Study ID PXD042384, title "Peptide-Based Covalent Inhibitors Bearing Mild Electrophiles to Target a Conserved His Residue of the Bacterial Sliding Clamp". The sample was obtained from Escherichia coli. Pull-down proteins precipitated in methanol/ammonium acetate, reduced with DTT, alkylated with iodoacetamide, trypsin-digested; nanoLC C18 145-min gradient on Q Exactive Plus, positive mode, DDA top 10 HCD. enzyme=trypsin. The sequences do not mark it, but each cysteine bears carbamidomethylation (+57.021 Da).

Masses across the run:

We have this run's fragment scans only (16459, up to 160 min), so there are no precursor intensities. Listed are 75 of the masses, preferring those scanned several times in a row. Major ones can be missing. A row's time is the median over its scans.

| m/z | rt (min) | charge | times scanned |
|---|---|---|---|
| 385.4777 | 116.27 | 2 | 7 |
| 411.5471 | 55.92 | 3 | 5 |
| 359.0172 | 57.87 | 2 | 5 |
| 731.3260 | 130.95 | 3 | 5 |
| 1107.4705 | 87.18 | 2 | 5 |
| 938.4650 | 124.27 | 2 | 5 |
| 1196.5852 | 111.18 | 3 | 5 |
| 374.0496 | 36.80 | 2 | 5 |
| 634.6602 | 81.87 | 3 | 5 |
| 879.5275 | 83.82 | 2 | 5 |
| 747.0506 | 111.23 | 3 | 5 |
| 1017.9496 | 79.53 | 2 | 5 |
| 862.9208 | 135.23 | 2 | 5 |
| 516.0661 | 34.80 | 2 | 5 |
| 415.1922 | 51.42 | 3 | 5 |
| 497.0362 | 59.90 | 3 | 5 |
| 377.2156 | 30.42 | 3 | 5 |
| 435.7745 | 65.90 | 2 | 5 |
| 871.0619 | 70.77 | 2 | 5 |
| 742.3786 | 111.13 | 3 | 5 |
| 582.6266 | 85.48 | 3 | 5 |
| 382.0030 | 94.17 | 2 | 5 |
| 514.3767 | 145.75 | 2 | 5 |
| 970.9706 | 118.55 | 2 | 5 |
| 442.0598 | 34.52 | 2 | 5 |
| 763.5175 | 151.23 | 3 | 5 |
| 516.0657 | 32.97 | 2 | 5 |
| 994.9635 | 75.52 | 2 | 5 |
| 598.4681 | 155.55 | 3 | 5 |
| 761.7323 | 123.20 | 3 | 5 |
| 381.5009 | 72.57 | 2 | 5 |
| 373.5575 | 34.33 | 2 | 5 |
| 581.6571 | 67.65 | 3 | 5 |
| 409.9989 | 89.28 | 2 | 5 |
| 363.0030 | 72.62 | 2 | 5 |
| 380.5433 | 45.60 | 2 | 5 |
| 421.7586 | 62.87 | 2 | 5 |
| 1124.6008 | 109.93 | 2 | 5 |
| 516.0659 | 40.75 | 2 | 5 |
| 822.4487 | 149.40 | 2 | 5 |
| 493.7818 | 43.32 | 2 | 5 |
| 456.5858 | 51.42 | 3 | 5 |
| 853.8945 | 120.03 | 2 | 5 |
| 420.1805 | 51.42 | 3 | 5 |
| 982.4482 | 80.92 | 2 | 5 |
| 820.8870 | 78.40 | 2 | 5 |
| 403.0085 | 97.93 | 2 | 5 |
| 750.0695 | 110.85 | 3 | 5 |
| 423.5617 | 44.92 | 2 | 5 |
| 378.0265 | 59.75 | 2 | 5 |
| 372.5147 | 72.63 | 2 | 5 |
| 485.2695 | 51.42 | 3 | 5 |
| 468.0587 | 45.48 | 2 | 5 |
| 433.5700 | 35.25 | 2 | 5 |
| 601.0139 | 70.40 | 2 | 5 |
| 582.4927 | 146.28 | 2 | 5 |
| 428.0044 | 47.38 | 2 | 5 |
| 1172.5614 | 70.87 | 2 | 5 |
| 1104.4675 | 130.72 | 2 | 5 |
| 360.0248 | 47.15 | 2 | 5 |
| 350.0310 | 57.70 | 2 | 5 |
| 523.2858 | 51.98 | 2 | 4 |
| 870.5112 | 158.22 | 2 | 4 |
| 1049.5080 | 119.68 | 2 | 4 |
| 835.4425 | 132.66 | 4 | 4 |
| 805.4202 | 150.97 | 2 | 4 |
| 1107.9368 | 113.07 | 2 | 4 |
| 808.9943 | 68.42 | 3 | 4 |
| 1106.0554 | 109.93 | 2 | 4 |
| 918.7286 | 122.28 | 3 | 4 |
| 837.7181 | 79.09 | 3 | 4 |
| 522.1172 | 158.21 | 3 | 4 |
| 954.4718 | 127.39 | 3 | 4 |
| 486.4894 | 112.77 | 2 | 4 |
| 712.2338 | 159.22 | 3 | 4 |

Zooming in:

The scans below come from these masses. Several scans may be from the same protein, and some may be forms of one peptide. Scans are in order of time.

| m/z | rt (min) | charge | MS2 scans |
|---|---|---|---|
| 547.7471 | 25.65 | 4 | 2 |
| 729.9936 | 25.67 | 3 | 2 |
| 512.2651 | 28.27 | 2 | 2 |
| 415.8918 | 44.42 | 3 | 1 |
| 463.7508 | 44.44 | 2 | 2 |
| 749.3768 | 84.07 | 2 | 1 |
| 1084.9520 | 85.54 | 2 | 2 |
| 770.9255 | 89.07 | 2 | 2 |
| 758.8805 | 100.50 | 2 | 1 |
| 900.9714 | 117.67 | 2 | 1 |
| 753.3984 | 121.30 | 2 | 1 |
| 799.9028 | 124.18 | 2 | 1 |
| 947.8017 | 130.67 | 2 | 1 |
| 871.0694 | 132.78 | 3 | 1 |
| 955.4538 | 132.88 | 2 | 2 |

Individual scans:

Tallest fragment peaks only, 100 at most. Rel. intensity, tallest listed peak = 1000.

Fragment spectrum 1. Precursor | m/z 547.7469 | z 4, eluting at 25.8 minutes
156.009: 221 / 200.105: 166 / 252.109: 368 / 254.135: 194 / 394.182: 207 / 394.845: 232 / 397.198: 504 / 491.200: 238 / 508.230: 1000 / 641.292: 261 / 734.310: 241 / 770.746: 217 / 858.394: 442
Assigned peaks: b_4 = 508.230, y_8 = 858.394, b_2 = 252.109, internal PGNEDK = 641.292, b_13-NH3++ = 734.310, b_4-NH3 = 491.200, y_2-H2O = 200.105
Proposed peptide: HNQQPTETEHQPGNEDKQA (weak)
Source protein: Hydrogenase-1 small chain (hyaA, P69739), if the peptide is right

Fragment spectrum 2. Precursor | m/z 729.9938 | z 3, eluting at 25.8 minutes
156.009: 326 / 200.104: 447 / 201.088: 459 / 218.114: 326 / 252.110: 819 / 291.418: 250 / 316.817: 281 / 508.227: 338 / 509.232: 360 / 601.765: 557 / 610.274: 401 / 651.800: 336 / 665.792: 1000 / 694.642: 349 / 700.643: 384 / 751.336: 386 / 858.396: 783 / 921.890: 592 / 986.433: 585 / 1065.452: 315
Assigned peaks: b_11++ = 665.792, b_2 = 252.110, y_8 = 858.396, b_16++ = 921.890, b_10++ = 601.765, y_2-NH3 = 201.088, y_2-H2O = 200.104, b_4 = 508.227, y_2 = 218.114, b_9 = 1065.452
Proposed peptide: HNQQPTETEHQPGNEDKQA (strong)
Source protein: Hydrogenase-1 small chain (hyaA, P69739)

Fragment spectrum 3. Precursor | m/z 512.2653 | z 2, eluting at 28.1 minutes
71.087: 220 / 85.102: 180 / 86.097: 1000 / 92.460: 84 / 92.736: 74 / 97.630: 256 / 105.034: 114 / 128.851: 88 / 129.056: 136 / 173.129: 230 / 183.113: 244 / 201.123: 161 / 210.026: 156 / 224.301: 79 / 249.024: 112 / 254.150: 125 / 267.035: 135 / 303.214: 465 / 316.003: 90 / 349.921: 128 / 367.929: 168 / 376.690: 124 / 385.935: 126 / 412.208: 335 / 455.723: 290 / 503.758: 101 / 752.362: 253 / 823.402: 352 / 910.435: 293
Assigned peaks: imm(L/I) = 86.097, y_2 = 303.214, y_8 = 823.402, y_8++ = 412.208, y_9 = 910.435, y_9++ = 455.723, y_7 = 752.362, b_2-H2O = 183.113, a_2 = 173.129, b_2 = 201.123, b_3-H2O = 254.150, y_7++ = 376.690, prec-NH3++ = 503.758
Proposed peptide: ISAGGYGDKR (strong)
Source protein: Transcriptional regulatory protein RcsB (rcsB, P69409)

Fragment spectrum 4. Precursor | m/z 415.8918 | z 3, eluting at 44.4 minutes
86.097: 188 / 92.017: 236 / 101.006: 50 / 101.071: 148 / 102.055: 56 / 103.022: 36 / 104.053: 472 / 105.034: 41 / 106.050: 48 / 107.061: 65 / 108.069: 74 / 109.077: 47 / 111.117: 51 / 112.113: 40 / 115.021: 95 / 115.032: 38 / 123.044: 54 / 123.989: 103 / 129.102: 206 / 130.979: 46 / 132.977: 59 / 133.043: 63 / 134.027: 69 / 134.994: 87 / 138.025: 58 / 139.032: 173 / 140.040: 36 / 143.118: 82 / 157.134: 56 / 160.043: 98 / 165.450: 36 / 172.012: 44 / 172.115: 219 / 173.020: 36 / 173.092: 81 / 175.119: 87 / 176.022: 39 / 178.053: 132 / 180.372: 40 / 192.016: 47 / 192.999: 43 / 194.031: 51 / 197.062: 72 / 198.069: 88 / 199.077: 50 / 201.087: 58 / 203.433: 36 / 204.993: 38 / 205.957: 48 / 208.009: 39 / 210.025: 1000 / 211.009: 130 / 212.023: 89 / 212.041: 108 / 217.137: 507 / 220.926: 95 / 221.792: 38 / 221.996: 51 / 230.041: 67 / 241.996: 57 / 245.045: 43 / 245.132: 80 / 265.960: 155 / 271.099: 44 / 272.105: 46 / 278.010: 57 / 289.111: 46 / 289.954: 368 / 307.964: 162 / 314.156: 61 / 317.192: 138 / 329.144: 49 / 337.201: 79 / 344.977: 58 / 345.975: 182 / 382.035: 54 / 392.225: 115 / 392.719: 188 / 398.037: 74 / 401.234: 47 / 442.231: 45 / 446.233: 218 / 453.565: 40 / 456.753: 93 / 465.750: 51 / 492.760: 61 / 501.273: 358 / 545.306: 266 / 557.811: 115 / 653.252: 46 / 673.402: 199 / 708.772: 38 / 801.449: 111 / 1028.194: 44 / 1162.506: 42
Assigned peaks: a_2 = 217.137, imm(M) = 104.053, y_9++ = 501.273, y_5 = 545.306, y_4 = 446.233, y_6 = 673.402, imm(L/I) = 86.097, y_7-NH3++ = 392.719, imm(Q) = 101.071, y_3 = 317.192, y_7-H2O++ = 392.225, y_10++ = 557.811, y_7 = 801.449, y_8-H2O++ = 456.753, y_1 = 175.119, b_2 = 245.132, y_6++ = 337.201, y_9-NH3++ = 492.760, imm(E) = 102.055, y_8++ = 465.750, internal AEQ = 329.144, y_7++ = 401.234, internal LAEQ = 442.231
Proposed peptide: MLAEQKVEAAR (very strong)
Source protein: Chaperone protein HscA (hscA, P0A6Z2)

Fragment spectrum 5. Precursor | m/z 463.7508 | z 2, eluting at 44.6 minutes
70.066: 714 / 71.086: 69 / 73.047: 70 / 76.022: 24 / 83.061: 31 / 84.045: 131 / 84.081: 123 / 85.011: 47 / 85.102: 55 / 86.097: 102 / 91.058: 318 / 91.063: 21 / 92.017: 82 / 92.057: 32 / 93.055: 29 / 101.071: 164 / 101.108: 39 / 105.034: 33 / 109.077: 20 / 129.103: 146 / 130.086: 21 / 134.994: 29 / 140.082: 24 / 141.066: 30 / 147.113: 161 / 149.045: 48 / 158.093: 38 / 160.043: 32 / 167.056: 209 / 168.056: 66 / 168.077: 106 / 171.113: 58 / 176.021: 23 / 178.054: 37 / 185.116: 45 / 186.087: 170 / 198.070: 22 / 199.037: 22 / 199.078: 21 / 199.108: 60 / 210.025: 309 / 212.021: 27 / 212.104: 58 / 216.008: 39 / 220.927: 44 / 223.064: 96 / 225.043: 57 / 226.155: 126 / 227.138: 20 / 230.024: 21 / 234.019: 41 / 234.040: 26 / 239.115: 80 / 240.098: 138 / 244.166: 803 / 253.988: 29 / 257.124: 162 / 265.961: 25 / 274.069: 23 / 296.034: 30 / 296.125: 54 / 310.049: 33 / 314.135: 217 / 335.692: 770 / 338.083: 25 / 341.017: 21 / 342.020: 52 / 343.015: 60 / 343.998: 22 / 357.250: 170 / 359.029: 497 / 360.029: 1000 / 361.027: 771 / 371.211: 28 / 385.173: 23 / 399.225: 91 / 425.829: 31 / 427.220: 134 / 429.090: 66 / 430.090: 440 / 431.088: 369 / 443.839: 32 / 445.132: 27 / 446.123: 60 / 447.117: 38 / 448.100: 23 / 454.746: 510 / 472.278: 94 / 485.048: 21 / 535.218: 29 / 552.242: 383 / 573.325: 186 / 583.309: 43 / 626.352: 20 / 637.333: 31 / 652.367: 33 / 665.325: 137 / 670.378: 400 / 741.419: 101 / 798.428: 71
Assigned peaks: y_2 = 244.166, y_6++ = 335.692, imm(P) = 70.066, prec-H2O++ = 454.746, y_6 = 670.378, b_6-H2O = 552.242, internal PTD = 314.135, y_5 = 573.325, b_2 = 186.087, y_3 = 357.250, a_1 = 101.071, b_3 = 257.124, y_1 = 147.113, y_1-H2O = 129.103, b_3-NH3 = 240.098, b_7-H2O = 665.325, internal PTDL = 427.220, imm(Q-NH3) = 84.045, y_2-H2O = 226.155, imm(K-NH3) = 84.081, b_2-H2O = 168.077, imm(L/I) = 86.097, y_7 = 741.419, y_4 = 472.278, b_3-H2O = 239.115, internal PT = 199.108, internal PT-CO = 171.113, internal PTD-H2O = 296.125, imm(K) = 101.108, a_2 = 158.093, y_6-H2O = 652.367, y_7++ = 371.211, internal APTD = 385.173, y_1-NH3 = 130.086, y_2-NH3 = 227.138
Proposed peptide: QGAPTDLPK (very strong)
Source protein: Transcriptional regulatory protein RcsB (rcsB, P69409)

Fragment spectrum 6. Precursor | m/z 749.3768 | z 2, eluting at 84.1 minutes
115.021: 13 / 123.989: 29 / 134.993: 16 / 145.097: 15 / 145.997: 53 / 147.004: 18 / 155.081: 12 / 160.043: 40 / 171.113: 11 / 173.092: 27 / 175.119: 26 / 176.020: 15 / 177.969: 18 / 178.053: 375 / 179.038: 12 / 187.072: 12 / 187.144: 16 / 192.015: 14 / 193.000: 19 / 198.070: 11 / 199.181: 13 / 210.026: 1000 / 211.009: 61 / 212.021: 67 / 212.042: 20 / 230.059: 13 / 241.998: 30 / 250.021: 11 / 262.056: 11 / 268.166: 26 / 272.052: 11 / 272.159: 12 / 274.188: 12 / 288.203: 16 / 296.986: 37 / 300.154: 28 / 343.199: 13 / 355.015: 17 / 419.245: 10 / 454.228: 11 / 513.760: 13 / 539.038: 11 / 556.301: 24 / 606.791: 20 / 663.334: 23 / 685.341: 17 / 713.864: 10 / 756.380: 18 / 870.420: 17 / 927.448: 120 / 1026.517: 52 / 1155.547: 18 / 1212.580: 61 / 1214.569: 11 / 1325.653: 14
Assigned peaks: y_8 = 927.448, y_11 = 1212.580, y_9 = 1026.517, internal LGE = 300.154, b_2 = 173.092, y_1 = 175.119, b_3-H2O = 268.166, y_4 = 556.301, y_12++ = 663.334, y_11++ = 606.791, y_10 = 1155.547, y_6 = 756.380, y_7 = 870.420, y_5 = 685.341, y_2 = 288.203, a_2 = 145.097, y_12 = 1325.653, y_9++ = 513.760, b_4 = 343.199, b_2-H2O = 155.081, internal TLG = 272.159, b_5-H2O = 454.228, y_3 = 419.245, y_13++ = 713.864
Proposed peptide: ATLGEVGNAEHMLR (very strong)
Source protein: Large ribosomal subunit protein uL2 (rplB, P60424)

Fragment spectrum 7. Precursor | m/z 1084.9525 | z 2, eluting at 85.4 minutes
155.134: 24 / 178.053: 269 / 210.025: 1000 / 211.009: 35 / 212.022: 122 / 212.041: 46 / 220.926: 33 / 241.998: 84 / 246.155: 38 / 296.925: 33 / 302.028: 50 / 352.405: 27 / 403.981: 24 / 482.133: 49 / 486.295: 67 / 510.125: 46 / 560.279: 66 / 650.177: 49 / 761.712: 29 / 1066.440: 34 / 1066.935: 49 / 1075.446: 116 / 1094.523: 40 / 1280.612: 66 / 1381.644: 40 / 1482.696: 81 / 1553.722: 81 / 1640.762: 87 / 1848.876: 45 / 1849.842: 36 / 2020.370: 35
Assigned peaks: none made
Proposed peptide: not identified

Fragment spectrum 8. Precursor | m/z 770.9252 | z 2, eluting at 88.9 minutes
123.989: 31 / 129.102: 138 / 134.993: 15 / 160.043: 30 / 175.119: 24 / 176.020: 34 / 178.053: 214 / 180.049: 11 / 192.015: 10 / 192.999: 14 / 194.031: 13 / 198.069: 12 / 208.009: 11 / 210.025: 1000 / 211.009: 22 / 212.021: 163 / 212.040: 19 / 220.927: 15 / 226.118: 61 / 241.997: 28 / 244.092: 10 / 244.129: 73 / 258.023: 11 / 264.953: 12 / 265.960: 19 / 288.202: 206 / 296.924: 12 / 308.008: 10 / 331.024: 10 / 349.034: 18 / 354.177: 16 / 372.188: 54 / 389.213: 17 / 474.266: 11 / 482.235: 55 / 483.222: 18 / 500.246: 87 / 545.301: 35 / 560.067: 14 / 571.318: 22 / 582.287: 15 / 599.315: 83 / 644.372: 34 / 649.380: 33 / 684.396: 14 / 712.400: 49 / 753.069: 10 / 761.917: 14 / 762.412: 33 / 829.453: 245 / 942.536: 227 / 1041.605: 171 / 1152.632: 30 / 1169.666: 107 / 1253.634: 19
Assigned peaks: y_8 = 829.453, y_9 = 942.536, y_2 = 288.202, y_10 = 1041.605, y_11 = 1169.666, b_5 = 500.246, b_6 = 599.315, internal DK = 244.129, b_5-H2O = 482.235, b_4 = 372.188, b_7 = 712.400, y_5 = 545.301, y_6 = 644.372, prec-NH3++ = 762.412, y_12++ = 649.380, y_11-NH3 = 1152.632, y_1 = 175.119, a_6 = 571.318, b_5-NH3 = 483.222, b_4-H2O = 354.177, b_6-NH3 = 582.287, prec-H2O++ = 761.917, y_4 = 474.266, b_3 = 244.092
Proposed peptide: GADKQVIGQVAADLR (very strong)
Source protein: Large ribosomal subunit protein uL6 (rplF, P0AG57)

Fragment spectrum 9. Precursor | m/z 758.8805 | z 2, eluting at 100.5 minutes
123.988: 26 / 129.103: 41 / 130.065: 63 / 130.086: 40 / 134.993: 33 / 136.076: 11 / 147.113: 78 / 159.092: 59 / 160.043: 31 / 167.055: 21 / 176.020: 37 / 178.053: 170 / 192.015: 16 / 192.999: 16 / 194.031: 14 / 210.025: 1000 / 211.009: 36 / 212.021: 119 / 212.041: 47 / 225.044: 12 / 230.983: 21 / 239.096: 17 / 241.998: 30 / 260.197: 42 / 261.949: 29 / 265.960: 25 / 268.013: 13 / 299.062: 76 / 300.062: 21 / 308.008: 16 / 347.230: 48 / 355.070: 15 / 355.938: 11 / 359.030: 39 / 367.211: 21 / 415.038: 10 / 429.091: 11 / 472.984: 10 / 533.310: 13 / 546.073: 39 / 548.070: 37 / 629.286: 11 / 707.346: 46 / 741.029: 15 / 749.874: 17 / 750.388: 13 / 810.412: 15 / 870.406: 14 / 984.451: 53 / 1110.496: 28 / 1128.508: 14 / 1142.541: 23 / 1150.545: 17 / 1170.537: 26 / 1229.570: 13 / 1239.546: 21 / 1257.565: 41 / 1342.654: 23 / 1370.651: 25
Assigned peaks: y_1 = 147.113, imm(W) = 159.092, b_9 = 984.451, y_3 = 347.230, b_7 = 707.346, y_2 = 260.197, b_11 = 1257.565, y_1-H2O = 129.103, y_1-NH3 = 130.086, b_10 = 1170.537, b_12 = 1370.651, a_10 = 1142.541, a_12 = 1342.654, b_11-H2O = 1239.546, b_3 = 367.211, y_10 = 1150.545, prec-H2O++ = 749.874, y_6 = 810.412, b_8 = 870.406, a_11 = 1229.570, y_4 = 533.310, imm(Y) = 136.076, b_11++ = 629.286
Proposed peptide: [Gln->pyro-Glu]-QVRPGADYNWSLK (very strong)
Source protein: Lipoyl synthase (lipA, P60718)

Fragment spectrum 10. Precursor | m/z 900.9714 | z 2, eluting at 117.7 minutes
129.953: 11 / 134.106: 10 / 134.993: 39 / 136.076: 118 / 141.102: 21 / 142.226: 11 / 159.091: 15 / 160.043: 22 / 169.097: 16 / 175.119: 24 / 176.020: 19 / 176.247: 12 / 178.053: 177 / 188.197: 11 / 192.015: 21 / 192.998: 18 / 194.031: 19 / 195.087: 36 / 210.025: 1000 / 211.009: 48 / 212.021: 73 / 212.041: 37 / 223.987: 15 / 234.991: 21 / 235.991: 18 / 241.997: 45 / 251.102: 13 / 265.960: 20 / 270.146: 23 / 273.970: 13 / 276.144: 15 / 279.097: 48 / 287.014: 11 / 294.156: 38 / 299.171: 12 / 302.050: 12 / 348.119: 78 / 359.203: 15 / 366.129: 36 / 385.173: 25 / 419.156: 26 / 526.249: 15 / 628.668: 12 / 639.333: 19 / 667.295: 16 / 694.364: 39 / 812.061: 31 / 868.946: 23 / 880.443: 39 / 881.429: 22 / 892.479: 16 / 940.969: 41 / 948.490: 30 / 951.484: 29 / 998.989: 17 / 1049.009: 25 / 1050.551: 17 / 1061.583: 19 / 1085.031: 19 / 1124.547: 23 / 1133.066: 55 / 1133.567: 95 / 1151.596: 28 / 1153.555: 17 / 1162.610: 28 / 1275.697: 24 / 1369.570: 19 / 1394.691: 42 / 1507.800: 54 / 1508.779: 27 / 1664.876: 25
Assigned peaks: imm(Y) = 136.076, y_13 = 1507.800, b_3 = 294.156, b_2 = 195.087, y_8 = 948.490, y_10 = 1162.610, y_1 = 175.119, y_11 = 1275.697, b_6 = 639.333, y_9 = 1061.583, prec-NH3++ = 892.479, y_3 = 359.203, b_5 = 526.249, b_3-H2O = 276.144
Proposed peptide: HGVTMLTLGQYLQPSR (strong)
Source protein: Lipoyl synthase (lipA, P60718)
Probably co-isolated: YDSAPATDGSGTALGWTVAWKNNYR (3+), giving b_2 = 279.097, b_3 = 366.129, y_5 = 694.364, y_6 = 880.443, y_7 = 951.484, y_8 = 1050.551, y_9 = 1151.596, y_11 = 1394.691

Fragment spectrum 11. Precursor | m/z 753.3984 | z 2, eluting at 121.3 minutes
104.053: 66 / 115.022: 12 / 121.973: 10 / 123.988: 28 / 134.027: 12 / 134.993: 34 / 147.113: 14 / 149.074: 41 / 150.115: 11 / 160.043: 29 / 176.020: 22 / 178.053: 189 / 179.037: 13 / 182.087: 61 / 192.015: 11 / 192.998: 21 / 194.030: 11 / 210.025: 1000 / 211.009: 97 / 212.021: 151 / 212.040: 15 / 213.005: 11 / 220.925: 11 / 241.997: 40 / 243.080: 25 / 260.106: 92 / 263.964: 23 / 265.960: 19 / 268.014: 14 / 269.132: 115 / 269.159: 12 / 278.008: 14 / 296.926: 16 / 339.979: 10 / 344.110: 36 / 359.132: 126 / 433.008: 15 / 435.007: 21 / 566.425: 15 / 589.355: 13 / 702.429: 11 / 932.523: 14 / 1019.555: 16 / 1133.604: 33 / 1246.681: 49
Assigned peaks: b_2 = 260.106, imm(M) = 104.053, y_11 = 1246.681, y_10 = 1133.604, b_2-NH3 = 243.080, y_9 = 1019.555, y_1 = 147.113, y_8 = 932.523, y_5 = 589.355, y_6 = 702.429
Proposed peptide: MQLNSTEISELIK (strong)
Source protein: ATP synthase subunit alpha (atpA, P0ABB2)

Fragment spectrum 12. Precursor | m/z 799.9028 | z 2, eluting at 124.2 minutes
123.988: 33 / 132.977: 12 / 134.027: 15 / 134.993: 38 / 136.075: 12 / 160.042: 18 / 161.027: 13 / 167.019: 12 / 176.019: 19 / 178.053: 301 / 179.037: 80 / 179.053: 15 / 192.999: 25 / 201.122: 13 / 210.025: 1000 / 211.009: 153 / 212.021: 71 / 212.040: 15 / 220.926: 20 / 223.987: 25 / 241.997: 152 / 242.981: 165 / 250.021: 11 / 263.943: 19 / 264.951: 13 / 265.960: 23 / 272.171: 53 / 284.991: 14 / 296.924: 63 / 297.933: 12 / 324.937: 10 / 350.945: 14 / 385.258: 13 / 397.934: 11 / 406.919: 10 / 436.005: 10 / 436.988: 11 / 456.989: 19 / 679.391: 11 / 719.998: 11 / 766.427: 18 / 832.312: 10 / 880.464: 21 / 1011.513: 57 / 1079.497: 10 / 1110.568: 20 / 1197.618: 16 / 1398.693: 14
Assigned peaks: y_8 = 1011.513, y_2 = 272.171, y_7 = 880.464, y_9 = 1110.568, y_6 = 766.427, y_10 = 1197.618, y_12 = 1398.693, b_2 = 201.122, y_3 = 385.258, y_5 = 679.391
Proposed peptide: VTSNSVMNSFFIPR (strong)
Source protein: Cytochrome bo(3) ubiquinol oxidase subunit 2 (cyoA, P0ABJ1)

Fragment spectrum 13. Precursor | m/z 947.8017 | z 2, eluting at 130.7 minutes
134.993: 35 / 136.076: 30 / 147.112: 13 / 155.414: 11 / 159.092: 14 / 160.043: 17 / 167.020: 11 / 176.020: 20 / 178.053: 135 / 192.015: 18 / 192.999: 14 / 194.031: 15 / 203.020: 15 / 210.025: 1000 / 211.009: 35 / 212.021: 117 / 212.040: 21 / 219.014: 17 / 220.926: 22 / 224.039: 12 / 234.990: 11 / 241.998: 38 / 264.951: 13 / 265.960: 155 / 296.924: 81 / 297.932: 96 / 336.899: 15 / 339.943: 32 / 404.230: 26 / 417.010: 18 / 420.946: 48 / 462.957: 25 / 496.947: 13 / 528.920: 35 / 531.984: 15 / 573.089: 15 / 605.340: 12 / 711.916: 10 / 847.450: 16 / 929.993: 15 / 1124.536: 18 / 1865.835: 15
Assigned peaks: none made
Proposed peptide: not identified

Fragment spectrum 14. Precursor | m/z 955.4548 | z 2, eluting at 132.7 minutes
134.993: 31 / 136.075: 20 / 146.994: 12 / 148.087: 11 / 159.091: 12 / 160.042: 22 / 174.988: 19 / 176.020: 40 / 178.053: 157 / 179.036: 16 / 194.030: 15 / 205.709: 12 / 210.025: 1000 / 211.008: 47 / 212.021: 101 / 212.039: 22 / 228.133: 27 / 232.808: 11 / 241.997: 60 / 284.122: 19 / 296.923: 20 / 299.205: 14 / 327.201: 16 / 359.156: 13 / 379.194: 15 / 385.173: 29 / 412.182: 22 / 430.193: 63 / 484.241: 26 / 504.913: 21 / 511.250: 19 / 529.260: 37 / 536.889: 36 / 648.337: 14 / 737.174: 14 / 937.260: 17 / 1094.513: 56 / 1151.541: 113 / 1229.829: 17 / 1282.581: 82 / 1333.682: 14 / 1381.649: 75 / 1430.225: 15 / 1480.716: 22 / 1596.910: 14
Assigned peaks: y_11 = 1151.541, y_12 = 1282.581, y_13 = 1381.649, b_5 = 430.193, y_10 = 1094.513, b_6 = 529.260, internal VGA = 228.133, y_14 = 1480.716, b_5-H2O = 412.182, imm(Y) = 136.075, b_3-H2O = 284.122, b_6-H2O = 511.250, internal VGAV = 327.201, y_6 = 648.337, b_4 = 359.156
Proposed peptide: DSVGAVVMGPYADLAEGMK (strong)
Source protein: ATP synthase subunit alpha (atpA, P0ABB2)

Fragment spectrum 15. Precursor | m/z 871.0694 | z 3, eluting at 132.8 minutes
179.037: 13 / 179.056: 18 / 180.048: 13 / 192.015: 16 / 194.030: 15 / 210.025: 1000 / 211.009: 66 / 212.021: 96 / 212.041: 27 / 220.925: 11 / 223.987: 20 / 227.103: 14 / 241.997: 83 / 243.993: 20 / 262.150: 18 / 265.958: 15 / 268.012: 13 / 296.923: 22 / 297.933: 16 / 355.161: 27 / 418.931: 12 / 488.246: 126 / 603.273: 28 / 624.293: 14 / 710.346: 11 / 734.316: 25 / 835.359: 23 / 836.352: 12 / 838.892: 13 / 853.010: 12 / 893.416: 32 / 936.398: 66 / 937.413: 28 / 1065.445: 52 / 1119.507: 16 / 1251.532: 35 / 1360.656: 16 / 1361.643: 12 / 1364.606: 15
Assigned peaks: y_4 = 488.246, y_8 = 936.398, y_9 = 1065.445, y_10 = 1251.532, b_8 = 893.416, y_5 = 603.273, internal PEQ = 355.161, y_6 = 734.316, y_7 = 835.359, y_2 = 262.150, b_10 = 1119.507, b_12 = 1360.656, y_11 = 1364.606, b_11++ = 624.293
Proposed peptide: YKGLGEMNPEQLWETTMDPESR (very strong)
Source protein: DNA gyrase subunit B (gyrB, P0AES7)

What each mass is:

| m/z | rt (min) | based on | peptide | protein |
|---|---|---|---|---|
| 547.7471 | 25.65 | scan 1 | HNQQPTETEHQPGNEDKQA (uncertain) | hyaA, if the peptide is right |
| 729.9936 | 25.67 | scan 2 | HNQQPTETEHQPGNEDKQA | hyaA |
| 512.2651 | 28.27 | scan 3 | ISAGGYGDKR | rcsB |
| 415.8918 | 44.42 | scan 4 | MLAEQKVEAAR | hscA |
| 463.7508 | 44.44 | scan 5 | QGAPTDLPK | rcsB |
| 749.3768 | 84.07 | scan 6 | ATLGEVGNAEHMLR | rplB |
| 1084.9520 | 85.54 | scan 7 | unknown | - |
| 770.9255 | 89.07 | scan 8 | GADKQVIGQVAADLR | rplF |
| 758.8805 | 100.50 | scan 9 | [Gln->pyro-Glu]-QVRPGADYNWSLK | lipA |
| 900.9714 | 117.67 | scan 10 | HGVTMLTLGQYLQPSR | lipA |
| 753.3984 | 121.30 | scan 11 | MQLNSTEISELIK | atpA |
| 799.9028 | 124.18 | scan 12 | VTSNSVMNSFFIPR | cyoA |
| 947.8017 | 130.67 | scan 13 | unknown | - |
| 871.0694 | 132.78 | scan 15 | YKGLGEMNPEQLWETTMDPESR | gyrB |
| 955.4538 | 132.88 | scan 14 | DSVGAVVMGPYADLAEGMK | atpA |

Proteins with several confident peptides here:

- Scans 3 and 5: 2 peptides of Transcriptional regulatory protein RcsB (rcsB, P69409). These scans cover residues 110-118 and 141-150 of its 216 residues.
- Scans 9 and 10: 2 peptides of Lipoyl synthase (lipA, P60718). These scans cover residues 204-216 and 255-270 of its 321 residues.
- Scans 11 and 14: 2 peptides of ATP synthase subunit alpha (atpA, P0ABB2). These scans cover residues 1-13 and 69-87 of its 513 residues.